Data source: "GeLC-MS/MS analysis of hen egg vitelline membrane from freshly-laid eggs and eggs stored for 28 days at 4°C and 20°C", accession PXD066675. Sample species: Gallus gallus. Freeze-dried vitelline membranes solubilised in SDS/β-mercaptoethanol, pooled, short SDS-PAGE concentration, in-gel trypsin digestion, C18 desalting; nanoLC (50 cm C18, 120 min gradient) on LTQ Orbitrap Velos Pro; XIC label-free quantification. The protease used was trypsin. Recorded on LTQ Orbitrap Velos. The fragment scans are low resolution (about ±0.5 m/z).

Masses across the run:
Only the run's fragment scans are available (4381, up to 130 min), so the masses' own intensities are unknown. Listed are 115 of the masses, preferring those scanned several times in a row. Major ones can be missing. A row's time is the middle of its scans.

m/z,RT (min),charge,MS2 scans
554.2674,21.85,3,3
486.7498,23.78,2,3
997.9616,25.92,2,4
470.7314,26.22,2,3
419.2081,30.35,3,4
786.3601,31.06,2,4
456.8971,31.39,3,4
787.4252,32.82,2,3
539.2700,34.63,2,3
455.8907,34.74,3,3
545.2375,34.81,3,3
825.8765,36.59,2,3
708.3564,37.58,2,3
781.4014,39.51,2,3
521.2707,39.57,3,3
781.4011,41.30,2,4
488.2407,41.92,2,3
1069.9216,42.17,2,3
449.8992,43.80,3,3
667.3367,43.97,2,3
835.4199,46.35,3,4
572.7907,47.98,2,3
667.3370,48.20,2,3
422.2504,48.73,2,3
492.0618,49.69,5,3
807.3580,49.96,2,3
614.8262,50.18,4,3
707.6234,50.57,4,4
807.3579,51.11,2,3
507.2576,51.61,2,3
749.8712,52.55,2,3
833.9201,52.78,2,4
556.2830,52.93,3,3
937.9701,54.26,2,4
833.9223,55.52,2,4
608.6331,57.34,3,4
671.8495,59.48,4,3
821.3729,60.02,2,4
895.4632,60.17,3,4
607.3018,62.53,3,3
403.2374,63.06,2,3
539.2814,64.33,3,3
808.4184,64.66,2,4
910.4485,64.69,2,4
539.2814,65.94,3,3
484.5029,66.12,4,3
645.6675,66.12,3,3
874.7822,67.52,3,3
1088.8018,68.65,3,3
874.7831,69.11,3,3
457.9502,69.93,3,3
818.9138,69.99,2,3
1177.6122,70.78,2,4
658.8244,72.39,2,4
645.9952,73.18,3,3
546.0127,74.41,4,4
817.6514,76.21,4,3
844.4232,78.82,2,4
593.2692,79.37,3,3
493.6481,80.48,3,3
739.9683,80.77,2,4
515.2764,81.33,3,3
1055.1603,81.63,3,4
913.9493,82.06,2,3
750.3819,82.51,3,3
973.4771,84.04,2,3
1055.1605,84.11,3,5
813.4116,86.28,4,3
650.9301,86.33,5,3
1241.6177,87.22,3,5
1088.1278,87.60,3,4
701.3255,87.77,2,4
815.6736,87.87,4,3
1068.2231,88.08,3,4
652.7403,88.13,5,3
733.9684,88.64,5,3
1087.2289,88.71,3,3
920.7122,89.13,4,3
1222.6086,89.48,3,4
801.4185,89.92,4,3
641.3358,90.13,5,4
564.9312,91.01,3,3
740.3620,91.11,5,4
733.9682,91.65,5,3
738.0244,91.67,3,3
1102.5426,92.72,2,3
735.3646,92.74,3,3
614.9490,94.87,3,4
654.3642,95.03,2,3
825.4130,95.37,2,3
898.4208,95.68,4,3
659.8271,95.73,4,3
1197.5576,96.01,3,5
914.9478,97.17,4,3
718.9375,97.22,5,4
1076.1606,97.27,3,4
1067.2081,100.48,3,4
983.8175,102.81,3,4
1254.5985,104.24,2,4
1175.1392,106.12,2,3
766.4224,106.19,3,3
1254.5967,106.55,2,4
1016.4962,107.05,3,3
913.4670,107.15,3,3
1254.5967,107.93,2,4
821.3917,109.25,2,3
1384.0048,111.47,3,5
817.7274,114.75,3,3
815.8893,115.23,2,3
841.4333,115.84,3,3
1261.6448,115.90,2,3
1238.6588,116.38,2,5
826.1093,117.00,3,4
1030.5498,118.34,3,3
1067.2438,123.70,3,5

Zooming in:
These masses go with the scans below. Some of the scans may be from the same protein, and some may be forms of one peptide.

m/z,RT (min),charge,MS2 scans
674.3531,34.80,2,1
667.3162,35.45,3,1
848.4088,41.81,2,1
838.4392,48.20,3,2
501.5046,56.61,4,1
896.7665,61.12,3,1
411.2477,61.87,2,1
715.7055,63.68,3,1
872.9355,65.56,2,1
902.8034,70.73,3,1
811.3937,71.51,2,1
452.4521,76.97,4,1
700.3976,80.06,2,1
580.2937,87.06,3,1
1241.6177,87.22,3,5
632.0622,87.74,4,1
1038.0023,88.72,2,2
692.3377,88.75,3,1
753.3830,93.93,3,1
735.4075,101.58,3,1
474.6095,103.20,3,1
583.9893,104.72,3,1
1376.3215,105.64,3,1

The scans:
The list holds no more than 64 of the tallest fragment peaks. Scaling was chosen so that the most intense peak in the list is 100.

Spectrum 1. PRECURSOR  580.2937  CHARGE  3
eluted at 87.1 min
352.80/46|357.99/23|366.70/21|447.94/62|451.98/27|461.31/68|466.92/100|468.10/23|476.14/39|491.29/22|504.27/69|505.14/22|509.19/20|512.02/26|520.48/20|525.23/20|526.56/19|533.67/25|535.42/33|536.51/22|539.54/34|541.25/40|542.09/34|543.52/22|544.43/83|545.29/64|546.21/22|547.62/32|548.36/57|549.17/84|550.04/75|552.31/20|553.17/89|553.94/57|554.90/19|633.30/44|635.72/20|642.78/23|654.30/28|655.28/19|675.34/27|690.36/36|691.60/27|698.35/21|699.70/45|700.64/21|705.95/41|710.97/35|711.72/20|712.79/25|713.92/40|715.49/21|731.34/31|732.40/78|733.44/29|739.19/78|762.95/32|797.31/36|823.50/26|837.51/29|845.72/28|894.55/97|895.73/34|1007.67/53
Proposed peptide: DFKNQVLGM(+15.99)LETAEK, confident, 99%
Assigned peaks: 690.36 y6, 837.51 y7, 894.55 y8, 447.94 y8++, 1007.67 y9, 504.27 y9++, 675.34 y12++, 739.19 y13++, 633.30 b5, 366.70 b6++, 451.98 b8++, 525.23 b9++, 797.31 b14++, 732.40 b6 or b13++, 895.73 y8 M+1

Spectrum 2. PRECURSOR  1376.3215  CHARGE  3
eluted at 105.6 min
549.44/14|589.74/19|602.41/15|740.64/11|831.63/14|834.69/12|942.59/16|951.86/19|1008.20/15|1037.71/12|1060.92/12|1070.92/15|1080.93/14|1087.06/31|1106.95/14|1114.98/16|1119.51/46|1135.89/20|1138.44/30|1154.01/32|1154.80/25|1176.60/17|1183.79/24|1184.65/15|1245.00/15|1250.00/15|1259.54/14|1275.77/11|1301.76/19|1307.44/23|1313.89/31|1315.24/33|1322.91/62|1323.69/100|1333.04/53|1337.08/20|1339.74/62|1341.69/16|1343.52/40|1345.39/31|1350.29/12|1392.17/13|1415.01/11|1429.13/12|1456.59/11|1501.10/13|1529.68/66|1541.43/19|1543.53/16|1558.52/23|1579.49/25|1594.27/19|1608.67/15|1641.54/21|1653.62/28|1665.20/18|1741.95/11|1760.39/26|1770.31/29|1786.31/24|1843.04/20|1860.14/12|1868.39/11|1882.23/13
Proposed peptide: ETEGHSMMDTLAVALRVAEEAVEEAISKAETYSDSLDK selected as M+1, unlikely, 25%; TFSESSVWSQDSSVHSVKDGAAEQPPAENPLAAVPEESR selected as M+1, unlikely, 5%
Assigned peaks under the best match: 1343.52 y12, 1333.04 y37+++, 1119.51 b10, 1392.17 b26++, 1641.54 b31-H2O++, 1456.59 y13 or b14-NH3

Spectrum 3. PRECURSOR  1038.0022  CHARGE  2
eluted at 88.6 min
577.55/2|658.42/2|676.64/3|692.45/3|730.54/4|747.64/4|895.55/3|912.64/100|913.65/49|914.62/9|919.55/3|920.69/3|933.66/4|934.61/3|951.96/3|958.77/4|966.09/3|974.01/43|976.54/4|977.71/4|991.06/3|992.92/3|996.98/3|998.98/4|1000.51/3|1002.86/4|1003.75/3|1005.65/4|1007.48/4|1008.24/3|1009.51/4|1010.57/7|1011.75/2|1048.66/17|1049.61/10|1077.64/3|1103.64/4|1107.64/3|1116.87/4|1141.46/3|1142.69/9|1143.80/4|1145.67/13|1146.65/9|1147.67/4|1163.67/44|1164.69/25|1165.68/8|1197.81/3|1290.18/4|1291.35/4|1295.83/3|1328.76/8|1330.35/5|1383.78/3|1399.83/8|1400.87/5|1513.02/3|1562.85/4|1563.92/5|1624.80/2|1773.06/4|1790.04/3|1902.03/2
Proposed peptide: ERQVYAWDDGYQIIYR, confident, 99%
Assigned peaks: 912.64 y7, 1142.69 y9, 1328.76 y10, 1399.83 y11, 1562.85 y12, 1790.04 y14, 933.66 b7, 1048.66 b8, 1163.67 b9, 1383.78 b11, 1624.80 b13, 1010.57 y8-NH3, 658.42 b5-H2O, 730.54 b6-NH3, 1145.67 b9-H2O, 913.65 y7 M+1, 934.61 b7 M+1, 1011.75 y8-NH3 M+1, 1049.61 b8 M+1, 1143.80 y9 M+1, 1164.69 b9 M+1, 1400.87 y11 M+1, 1563.92 y12 M+1

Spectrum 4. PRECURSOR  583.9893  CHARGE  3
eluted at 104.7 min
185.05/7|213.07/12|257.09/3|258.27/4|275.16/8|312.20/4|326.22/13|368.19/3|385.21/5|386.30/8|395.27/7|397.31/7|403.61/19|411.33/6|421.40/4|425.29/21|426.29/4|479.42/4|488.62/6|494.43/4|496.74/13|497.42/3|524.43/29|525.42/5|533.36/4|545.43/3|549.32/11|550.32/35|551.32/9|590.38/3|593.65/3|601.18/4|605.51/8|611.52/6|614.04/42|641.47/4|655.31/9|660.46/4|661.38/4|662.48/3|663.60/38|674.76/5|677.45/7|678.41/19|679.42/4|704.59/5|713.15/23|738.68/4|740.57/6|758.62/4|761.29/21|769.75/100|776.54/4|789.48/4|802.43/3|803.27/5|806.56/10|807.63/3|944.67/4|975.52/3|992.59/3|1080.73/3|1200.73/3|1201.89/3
Proposed peptide: unassigned

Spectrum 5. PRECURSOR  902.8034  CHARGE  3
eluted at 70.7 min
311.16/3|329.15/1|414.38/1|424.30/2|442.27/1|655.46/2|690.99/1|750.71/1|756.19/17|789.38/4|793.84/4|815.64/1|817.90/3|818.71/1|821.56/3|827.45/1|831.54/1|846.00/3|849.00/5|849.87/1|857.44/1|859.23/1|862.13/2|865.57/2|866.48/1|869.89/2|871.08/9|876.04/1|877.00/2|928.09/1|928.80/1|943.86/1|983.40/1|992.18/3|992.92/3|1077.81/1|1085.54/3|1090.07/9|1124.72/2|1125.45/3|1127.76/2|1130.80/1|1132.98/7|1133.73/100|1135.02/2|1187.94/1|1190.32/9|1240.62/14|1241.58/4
Proposed peptide: VQTLPGQENYPAVHANGIQSQVLSR, probable, 90%
Assigned peaks: 789.38 y15++, 992.18 y18++, 1132.98 y21++, 756.19 y21+++, 1240.62 y23++, 869.89 y24+++, 311.16 b3-H2O, 424.30 b4-H2O

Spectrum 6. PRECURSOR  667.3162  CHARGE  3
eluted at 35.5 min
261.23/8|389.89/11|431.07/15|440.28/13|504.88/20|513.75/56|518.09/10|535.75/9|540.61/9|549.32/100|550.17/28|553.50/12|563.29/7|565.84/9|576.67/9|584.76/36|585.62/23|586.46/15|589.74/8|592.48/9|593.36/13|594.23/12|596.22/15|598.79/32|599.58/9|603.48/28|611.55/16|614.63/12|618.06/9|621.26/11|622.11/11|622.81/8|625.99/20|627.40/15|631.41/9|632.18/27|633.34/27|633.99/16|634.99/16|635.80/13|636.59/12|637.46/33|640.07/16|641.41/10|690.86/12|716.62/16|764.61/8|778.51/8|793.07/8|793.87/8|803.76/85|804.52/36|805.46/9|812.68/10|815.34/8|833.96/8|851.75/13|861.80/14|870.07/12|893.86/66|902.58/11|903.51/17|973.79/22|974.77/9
Proposed peptide: HNGHYGETMAVSLQVDGGK, probable, 90%
Assigned peaks: 261.23 y3, 716.62 y7, 803.76 y8, 902.58 y9, 973.79 y10, 603.48 y6 or y12++, 974.77 y10 M+1

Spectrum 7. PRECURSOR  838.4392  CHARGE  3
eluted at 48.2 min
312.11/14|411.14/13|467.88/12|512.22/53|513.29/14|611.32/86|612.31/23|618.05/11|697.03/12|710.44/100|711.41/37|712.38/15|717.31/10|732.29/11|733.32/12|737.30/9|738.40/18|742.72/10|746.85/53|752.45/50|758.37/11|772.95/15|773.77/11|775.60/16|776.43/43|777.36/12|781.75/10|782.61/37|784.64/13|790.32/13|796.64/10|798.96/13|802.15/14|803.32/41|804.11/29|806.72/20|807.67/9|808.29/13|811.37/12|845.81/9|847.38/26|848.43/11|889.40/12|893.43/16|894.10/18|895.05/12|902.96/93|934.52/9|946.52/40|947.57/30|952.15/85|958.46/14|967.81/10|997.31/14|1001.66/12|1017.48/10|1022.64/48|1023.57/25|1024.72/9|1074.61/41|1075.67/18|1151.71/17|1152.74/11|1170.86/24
Proposed peptide: AVAGSH(+57.02)PVAVQC(+57.02)QEAQLVVTVHR, possible, 40%; (+57.02)-AVAGSHPVAVQC(+57.02)QEAQLVVTVHR, unlikely, 25%
Assigned peaks under the best match: 312.11 y2, 411.14 y3, 512.22 y4, 611.32 y5, 710.44 y6, 1022.64 y9, 1151.71 y10, 784.64 y13++, 967.81 y17++, 776.43 b8, 847.38 b9, 946.52 b10, 1074.61 b11, 618.05 b12++, 746.85 b14++, 952.15 b18++, 1001.66 b19++, 934.52 y8-NH3, 772.95 b15-H2O++, 893.43 b17-H2O++, 758.37 b8-H2O or y20+++, 781.75 b15++ or y21+++, 513.29 y4 M+1, 612.31 y5 M+1, 711.41 y6 M+1, 777.36 b8 M+1, 848.43 b9 M+1, 947.57 b10 M+1, 1023.57 y9 M+1, 1075.67 b11 M+1, 1152.74 y10 M+1

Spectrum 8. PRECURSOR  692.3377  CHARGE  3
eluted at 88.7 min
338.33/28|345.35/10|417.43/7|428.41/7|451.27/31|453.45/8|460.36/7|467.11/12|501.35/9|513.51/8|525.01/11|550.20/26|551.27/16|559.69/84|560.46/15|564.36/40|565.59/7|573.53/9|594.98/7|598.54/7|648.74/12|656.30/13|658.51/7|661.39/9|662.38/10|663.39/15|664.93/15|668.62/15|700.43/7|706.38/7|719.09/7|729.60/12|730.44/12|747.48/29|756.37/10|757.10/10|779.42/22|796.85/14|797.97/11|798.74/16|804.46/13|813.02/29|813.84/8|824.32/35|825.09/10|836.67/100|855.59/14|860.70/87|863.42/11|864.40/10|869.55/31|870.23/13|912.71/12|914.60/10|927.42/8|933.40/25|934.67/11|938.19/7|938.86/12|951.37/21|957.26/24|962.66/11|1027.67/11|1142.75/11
Same neutral mass as scan 3, in a different charge state and at about the same time. Recurring here: that scan's b7, y7 and y9.
Proposed peptide: ERQVYAWDDGYQIIYR, confident, 99%
Assigned peaks: 338.33 y2, 451.27 y3, 564.36 y4, 855.59 y6, 428.41 y6++, 912.71 y7, 1027.67 y8, 1142.75 y9, 664.93 y10++, 700.43 y11++, 513.51 b4, 933.40 b7, 525.01 b8++, 756.37 b12++, 813.02 b13++, 869.55 b14++, 951.37 b15++, 658.51 b5-H2O, 573.53 b9-H2O++, 860.70 b14-H2O++, 747.48 b6 or b12-H2O++

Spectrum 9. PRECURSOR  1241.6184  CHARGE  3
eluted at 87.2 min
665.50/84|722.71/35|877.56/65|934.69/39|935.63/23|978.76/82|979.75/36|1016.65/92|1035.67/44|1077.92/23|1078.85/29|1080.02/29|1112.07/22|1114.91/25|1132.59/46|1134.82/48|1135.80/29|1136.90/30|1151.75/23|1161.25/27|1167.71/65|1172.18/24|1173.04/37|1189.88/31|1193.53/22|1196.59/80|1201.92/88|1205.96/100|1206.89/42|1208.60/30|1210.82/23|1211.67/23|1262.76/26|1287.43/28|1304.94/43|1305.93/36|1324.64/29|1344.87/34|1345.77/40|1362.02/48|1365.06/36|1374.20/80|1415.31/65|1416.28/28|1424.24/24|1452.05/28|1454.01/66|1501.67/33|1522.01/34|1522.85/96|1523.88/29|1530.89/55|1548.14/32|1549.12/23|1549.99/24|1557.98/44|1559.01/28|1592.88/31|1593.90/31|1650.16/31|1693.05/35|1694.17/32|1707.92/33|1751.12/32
Proposed peptide: HSSLNAAHNTVTFAAGLH(+57.02)EC(+57.02)GSVVQVTPDTLIYR, unlikely, 25%; HSSLNAAHNTVTFAAGLHEC(+57.02)GSVVQVTPD(+57.02)TLIYR, unlikely, 25%; HSSLNAAHNTVTFAAGLHE(+57.02)C(+57.02)GSVVQVTPDTLIYR, unlikely, 15%
Assigned peaks under the best match: 665.50 y5, 877.56 y7, 978.76 y8, 1077.92 y9, 1205.96 y10, 1304.94 y11, 1548.14 y14, 1707.92 y15, 1136.90 y20++, 1172.18 y21++, 1345.77 y24++, 1522.01 y27++, 1592.88 y29++, 1650.16 y30++, 1132.59 b11, 1452.05 b14, 1522.85 b15, 1693.05 b17, 1287.43 y23-H2O++, 1151.75 b22-H2O++, 979.75 y8 M+1, 1206.89 y10 M+1, 1305.93 y11 M+1, 1523.88 b15 M+1, 1549.12 y14 M+1, 1694.17 b17 M+1

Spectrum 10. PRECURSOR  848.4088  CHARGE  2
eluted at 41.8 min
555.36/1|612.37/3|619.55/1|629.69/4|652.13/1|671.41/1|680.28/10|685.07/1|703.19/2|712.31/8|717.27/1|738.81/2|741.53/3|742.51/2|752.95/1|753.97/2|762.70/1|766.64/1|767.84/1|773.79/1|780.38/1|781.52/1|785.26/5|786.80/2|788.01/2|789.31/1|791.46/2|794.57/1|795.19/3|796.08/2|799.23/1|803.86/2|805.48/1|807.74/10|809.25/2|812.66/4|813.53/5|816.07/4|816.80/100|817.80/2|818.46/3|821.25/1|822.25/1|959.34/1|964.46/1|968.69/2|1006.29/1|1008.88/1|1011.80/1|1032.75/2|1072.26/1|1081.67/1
Proposed peptide: ASDLFLGSM(+15.99)EPSRNR, probable, 90%
Assigned peaks: 791.46 b8, 612.37 y5-NH3

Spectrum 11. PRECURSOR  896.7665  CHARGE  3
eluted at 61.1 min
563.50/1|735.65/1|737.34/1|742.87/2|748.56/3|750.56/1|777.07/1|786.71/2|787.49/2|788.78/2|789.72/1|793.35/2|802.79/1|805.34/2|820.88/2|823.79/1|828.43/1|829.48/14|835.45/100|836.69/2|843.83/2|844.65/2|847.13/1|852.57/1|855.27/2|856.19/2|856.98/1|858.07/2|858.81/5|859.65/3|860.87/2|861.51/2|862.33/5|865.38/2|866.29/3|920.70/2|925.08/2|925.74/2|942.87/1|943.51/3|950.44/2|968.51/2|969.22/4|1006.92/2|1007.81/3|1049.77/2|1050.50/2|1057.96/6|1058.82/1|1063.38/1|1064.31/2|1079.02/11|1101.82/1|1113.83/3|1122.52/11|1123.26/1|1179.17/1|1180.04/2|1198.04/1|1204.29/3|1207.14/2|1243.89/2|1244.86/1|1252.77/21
Proposed peptide: NAPYSGYSGAFHC(+57.02)LKDGKGDVAFVK, probable, 90%
Assigned peaks: 920.70 y9, 1050.50 y19++, 1079.02 y20++, 1122.52 y21++, 835.45 y23+++, 1252.77 b12, 829.48 y23-H2O+++

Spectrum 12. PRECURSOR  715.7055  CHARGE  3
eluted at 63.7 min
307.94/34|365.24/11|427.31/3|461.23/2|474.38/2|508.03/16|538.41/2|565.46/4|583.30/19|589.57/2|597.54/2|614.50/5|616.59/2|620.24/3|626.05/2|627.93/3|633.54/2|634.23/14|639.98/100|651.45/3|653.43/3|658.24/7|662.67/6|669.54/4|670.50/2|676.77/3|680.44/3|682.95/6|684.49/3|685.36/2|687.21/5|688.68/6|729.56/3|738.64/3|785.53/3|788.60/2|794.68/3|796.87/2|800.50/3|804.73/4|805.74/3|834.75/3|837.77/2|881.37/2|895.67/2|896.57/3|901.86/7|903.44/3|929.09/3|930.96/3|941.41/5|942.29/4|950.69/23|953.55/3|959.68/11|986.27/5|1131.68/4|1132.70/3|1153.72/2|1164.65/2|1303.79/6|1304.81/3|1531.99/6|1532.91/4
Proposed peptide: VEPSQFGRDDTALN(+0.98)GIRLR, confident, 98%
Assigned peaks: 307.94 y5++, 365.24 y6++, 508.03 y9++, 565.46 y10++, 639.98 y17+++, 688.68 b6, 1131.68 b10, 1303.79 b12, 1531.99 b14, 986.27 b18++, 1132.70 b10 M+1, 1304.81 b12 M+1, 1532.91 b14 M+1

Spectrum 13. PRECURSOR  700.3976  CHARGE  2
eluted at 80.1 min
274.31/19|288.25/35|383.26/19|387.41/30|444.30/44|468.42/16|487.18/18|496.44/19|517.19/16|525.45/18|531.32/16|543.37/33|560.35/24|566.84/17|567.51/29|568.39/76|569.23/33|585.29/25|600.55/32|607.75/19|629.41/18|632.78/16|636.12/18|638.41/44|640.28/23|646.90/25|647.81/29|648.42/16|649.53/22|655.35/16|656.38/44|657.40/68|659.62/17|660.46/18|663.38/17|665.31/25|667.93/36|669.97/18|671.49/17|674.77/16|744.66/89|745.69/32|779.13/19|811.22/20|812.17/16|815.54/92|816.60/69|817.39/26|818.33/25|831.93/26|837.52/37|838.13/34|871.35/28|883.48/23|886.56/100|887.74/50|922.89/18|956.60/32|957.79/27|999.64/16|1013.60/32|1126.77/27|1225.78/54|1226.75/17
Proposed peptide: AELSLAASNVGLVR, confident, 99%
Assigned peaks: 274.31 y2, 387.41 y3, 444.30 y4, 543.37 y5, 657.40 y6, 744.66 y7, 815.54 y8, 886.56 y9, 999.64 y10, 600.55 y12++, 585.29 b6, 656.38 b7, 956.60 b10, 1013.60 b11, 1126.77 b12, 1225.78 b13, 525.45 y5-H2O, 383.26 b4-H2O, 496.44 b5-H2O, 638.41 b7-H2O, 745.69 y7 M+1, 887.74 y9 M+1, 1226.75 b13 M+1

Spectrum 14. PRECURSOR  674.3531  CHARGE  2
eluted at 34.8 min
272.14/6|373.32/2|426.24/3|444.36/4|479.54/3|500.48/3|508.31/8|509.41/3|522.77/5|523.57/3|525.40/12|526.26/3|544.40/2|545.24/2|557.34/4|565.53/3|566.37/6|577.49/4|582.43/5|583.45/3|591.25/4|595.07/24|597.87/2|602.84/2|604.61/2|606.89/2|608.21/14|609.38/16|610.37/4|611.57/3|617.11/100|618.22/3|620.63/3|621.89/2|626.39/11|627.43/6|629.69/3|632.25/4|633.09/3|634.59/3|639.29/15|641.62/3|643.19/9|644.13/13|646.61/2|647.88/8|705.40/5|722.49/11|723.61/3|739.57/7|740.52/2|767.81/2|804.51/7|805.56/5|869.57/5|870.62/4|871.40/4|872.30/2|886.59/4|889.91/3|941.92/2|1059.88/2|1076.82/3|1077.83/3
Proposed peptide: DTSSAFITPRPR, confident, 99%
Assigned peaks: 272.14 y2, 525.40 y4, 626.39 y5, 739.57 y6, 886.59 y7, 617.11 y11++, 609.38 b6, 722.49 b7, 869.57 y7-NH3, 373.32 b4-H2O, 591.25 b6-H2O, 608.21 y11-H2O++ or y5-H2O, 526.26 y4 M+1, 610.37 b6 M+1, 723.61 b7 M+1, 740.52 y6 M+1

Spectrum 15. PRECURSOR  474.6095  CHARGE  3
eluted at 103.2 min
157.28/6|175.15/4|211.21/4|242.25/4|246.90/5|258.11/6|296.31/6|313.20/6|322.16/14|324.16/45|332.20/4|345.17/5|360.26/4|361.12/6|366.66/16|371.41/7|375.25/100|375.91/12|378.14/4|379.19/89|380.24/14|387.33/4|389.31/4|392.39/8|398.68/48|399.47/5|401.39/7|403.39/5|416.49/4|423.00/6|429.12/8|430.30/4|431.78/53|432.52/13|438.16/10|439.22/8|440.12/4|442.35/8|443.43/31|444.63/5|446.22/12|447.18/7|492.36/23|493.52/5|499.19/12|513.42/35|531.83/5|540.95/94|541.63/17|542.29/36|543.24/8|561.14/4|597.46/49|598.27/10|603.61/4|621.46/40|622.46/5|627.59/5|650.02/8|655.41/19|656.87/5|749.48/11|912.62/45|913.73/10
Proposed peptide: EVLFAIKELGFR, confident, 99%
Assigned peaks: 175.15 y1, 322.16 y2, 379.19 y3, 492.36 y4, 621.46 y5, 749.48 y6, 375.25 y6++, 540.95 y9++, 597.46 y10++, 398.68 y10+++, 401.39 b7++, 211.21 b2-H2O, 324.16 b3-H2O, 655.41 b6-H2O, 392.39 b7-H2O++, 513.42 b9-H2O++, 431.78 y7++ or y11+++, 380.24 y3 M+1, 493.52 y4 M+1, 622.46 y5 M+1

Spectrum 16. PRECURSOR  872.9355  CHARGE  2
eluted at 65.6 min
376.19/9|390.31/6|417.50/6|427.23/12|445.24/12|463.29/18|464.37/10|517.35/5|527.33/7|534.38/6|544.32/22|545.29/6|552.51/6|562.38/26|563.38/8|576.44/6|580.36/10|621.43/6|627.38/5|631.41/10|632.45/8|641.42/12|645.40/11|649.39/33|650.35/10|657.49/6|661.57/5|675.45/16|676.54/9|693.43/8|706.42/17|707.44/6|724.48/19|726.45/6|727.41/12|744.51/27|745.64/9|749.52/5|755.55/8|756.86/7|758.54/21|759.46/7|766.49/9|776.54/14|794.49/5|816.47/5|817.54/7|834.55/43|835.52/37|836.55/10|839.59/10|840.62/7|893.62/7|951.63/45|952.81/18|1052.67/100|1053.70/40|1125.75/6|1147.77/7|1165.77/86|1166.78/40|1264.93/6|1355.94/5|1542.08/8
Proposed peptide: EYTSVITVPNGGHWGK, confident, 99%
Assigned peaks: 390.31 y3, 527.33 y4, 641.42 y6, 755.55 y7, 951.63 y9, 1052.67 y10, 1165.77 y11, 1264.93 y12, 580.36 b5, 693.43 b6, 794.49 b7, 893.62 b8, 1355.94 b13, 1542.08 b14, 1147.77 y11-H2O, 376.19 b3-H2O, 463.29 b4-H2O, 562.38 b5-H2O, 675.45 b6-H2O, 776.54 b7-H2O, 552.51 a5, 766.49 a7, 563.38 b5-H2O M+1, 952.81 y9 M+1, 1053.70 y10 M+1, 1166.78 y11 M+1

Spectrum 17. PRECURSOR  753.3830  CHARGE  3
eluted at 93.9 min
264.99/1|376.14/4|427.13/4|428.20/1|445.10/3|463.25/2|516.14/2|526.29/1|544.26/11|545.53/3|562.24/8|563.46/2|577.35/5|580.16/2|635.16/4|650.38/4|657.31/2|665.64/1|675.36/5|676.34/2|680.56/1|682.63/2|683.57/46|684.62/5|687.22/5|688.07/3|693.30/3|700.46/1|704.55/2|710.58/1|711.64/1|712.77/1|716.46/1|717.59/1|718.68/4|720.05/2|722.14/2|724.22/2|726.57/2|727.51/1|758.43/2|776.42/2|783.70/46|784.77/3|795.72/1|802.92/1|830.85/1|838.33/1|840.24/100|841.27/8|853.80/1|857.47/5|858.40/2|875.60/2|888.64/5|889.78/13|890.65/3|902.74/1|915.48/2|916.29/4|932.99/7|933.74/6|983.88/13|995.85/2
Proposed peptide: EYTSVITVPN(+0.98)GGHWGKWGIR, probable, 95%
Assigned peaks: 577.35 y10++, 683.57 y12++, 783.70 y14++, 840.24 y15++, 889.78 y16++, 932.99 y17++, 983.88 y18++, 580.16 b5, 693.30 b6, 376.14 b3-H2O, 562.24 b5-H2O, 675.36 b6-H2O, 776.42 b7-H2O, 544.26 b10-H2O++, 676.34 b6-H2O M+1

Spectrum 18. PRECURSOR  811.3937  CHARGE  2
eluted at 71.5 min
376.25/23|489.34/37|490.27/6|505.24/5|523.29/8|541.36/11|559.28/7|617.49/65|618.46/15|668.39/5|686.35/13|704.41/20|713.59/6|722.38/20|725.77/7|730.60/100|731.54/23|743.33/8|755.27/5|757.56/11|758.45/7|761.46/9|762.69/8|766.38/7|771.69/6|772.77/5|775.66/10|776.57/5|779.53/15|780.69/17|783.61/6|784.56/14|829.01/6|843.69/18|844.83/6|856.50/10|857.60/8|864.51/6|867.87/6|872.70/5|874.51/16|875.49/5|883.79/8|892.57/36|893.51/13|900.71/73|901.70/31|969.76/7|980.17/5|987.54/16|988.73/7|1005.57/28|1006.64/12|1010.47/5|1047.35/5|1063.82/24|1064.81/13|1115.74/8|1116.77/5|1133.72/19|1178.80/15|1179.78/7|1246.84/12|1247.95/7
Proposed peptide: NDFEELQKQLDSR, possible, 50%
Assigned peaks: 874.51 y7, 987.54 y8, 856.50 y7-H2O, 489.34 b4-NH3, 875.49 y7 M+1, 988.73 y8 M+1

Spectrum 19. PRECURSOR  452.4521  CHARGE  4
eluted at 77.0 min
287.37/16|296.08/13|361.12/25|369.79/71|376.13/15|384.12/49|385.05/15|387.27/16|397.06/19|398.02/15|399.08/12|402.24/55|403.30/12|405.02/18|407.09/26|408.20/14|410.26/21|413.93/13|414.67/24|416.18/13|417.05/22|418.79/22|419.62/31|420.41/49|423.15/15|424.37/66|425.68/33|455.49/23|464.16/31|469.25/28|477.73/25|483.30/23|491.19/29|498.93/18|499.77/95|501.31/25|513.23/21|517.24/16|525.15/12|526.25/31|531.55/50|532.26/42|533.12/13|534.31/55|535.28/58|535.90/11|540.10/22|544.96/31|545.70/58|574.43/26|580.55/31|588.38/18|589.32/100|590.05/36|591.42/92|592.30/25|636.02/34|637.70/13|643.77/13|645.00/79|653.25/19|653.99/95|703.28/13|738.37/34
Proposed peptide: unidentified

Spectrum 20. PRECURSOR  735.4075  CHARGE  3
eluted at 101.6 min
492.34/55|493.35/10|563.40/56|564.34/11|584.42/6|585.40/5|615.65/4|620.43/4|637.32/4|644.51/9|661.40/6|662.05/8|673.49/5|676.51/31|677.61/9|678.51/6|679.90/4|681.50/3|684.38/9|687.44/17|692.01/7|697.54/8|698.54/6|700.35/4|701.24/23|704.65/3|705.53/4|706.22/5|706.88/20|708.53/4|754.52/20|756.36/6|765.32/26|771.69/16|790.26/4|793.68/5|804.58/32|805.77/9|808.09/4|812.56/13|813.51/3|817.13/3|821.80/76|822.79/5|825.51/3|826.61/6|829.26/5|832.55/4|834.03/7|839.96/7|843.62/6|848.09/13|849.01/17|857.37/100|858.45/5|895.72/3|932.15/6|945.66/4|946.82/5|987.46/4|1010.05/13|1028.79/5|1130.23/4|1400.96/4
Proposed peptide: SVGVIKLPYASN(+0.98)GIQIAPYGR, probable, 95%
Assigned peaks: 492.34 y4, 563.40 y5, 676.51 y6, 804.58 y7, 754.52 y14++, 1010.05 y19++, 706.88 y20+++, 584.42 b6, 697.54 b7, 1028.79 b10, 644.51 b13++, 1400.96 b14, 701.24 b14++, 765.32 b15++, 821.80 b16++, 857.37 b17++, 812.56 b16-H2O++, 848.09 b17-H2O++, 493.35 y4 M+1, 564.34 y5 M+1, 677.61 y6 M+1, 805.77 y7 M+1

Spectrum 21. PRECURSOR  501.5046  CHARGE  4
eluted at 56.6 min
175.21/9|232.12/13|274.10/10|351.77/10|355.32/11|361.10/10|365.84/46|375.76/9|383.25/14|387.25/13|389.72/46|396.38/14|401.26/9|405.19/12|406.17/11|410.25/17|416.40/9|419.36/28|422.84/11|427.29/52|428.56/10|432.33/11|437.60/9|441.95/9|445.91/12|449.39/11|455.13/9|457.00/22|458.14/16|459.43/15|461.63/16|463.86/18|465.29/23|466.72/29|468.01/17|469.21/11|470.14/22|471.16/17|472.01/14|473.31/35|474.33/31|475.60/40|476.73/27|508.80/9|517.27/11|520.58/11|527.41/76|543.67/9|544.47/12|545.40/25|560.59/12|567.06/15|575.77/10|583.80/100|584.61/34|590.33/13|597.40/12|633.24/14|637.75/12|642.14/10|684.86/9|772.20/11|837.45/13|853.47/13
Proposed peptide: TREYTSVITVPN(+0.98)GGHWGK, possible, 55%
Assigned peaks: 427.29 y8++, 527.41 y10++, 583.80 y11++, 419.36 b7++, 475.60 b8++, 575.77 b10++, 389.72 y11+++ or y3, 633.24 y12++ or b5-H2O

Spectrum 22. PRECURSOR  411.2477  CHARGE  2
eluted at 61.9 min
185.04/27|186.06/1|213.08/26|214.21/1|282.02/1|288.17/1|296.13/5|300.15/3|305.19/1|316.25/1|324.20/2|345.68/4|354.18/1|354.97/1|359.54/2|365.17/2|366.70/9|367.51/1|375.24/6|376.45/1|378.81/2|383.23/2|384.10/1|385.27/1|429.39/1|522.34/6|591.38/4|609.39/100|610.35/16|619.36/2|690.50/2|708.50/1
Proposed peptide: LVSFSLR, confident, 99%
Assigned peaks: 375.24 y3, 522.34 y4, 609.39 y5, 213.08 b2, 300.15 b3, 591.38 y5-H2O, 296.13 y5-H2O++, 690.50 y6-H2O, 345.68 y6-H2O++, 185.04 a2, 610.35 y5 M+1

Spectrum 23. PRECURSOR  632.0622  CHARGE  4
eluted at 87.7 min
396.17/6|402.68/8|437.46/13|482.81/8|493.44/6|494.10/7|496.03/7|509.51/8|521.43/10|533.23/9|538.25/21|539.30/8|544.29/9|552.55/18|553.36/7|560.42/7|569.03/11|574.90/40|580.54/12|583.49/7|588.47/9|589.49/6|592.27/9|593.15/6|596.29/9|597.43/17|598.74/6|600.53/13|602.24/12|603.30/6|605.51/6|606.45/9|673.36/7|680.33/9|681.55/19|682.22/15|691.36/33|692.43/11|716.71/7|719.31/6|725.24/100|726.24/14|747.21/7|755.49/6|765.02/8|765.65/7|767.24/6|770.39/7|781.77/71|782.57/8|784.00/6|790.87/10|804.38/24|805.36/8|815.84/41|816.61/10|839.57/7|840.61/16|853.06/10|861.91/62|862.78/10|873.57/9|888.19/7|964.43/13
Proposed peptide: M(+15.99)DDPSEIC(+57.02)LSEEISIPAIPHKK, confident, 99%
Assigned peaks: 509.51 y4, 552.55 y10++, 681.55 y12++, 725.24 y13++, 781.77 y14++, 861.91 y15++, 574.90 y15+++, 691.36 b6, 804.38 b7, 964.43 b8, 605.51 y5-NH3, 544.29 b5-H2O, 692.43 b6 M+1, 805.36 b7 M+1

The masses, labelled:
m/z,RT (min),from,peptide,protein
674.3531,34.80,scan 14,DTSSAFITPRPR,ZP3
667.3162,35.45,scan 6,HNGHYGETMAVSLQVDGGK,PIGR
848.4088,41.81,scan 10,ASDLFLGSM(+15.99)EPSRNR,OvoglobulinG2 type AA (I0J172)
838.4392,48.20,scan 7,AVAGSH(+57.02)PVAVQC(+57.02)QEAQLVVTVHR (only a guess),"ZP3, if the peptide is right"
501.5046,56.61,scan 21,TREYTSVITVPN(+0.98)GGHWGK (uncertain),"VMO1, if the peptide is right"
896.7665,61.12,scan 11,NAPYSGYSGAFHC(+57.02)LKDGKGDVAFVK,Ovotransferrin (P02789)
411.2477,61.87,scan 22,LVSFSLR,VMO1
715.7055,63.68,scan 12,VEPSQFGRDDTALN(+0.98)GIRLR,VMO1
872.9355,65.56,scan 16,EYTSVITVPNGGHWGK,VMO1
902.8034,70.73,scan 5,VQTLPGQENYPAVHANGIQSQVLSR,COCH
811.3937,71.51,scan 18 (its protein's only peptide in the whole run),NDFEELQKQLDSR (uncertain),"EVC, if the peptide is right (rests on one peptide)"
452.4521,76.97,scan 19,not assigned,-
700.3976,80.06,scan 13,AELSLAASNVGLVR,OvoglobulinG2 type AA (I0J172)
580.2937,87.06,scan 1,DFKNQVLGM(+15.99)LETAEK,OLFML3
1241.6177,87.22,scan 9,HSSLNAAHNTVTFAAGLH(+57.02)EC(+57.02)GSVVQVTPDTLIYR (only a guess),"ZP3, if the peptide is right"
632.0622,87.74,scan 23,M(+15.99)DDPSEIC(+57.02)LSEEISIPAIPHKK,MUC6
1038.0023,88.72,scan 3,ERQVYAWDDGYQIIYR,OLFML3
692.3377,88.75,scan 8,ERQVYAWDDGYQIIYR,OLFML3
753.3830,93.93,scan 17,EYTSVITVPN(+0.98)GGHWGKWGIR,VMO1
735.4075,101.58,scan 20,SVGVIKLPYASN(+0.98)GIQIAPYGR,MUC6
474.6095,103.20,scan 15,EVLFAIKELGFR,COCH
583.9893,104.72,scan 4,not assigned,-
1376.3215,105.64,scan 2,ETEGHSMMDTLAVALRVAEEAVEEAISKAETYSDSLDK selected as M+1 (only a guess),-

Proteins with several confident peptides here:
- Scans 1, 3 and 8: 2 peptides of Olfactomedin-like protein 3 (OLFML3, Q25C36). These scans cover residues 55-69 and 368-383 of its 392 residues.
- Scans 5 and 15: 2 peptides of Cochlin (COCH, O42163). These scans cover residues 88-112 and 224-235 of its 547 residues.
- Scans 10 and 13: 2 peptides of OvoglobulinG2 type AA (G2, I0J172). These scans cover residues 52-66 and 363-376 of its 439 residues.
- Scans 12, 16, 17 and 22: 4 peptides of Vitelline membrane outer layer protein 1 (VMO1, P41366). These scans cover residues 24-43, 58-76 and 104-110 of its 183 residues. Scan 21 may belong here too.
- Scans 20 and 23: 2 peptides of Mucin-6 (MUC6, F1NBL0). These scans cover residues 73-93 and 161-182 of its 1185 residues.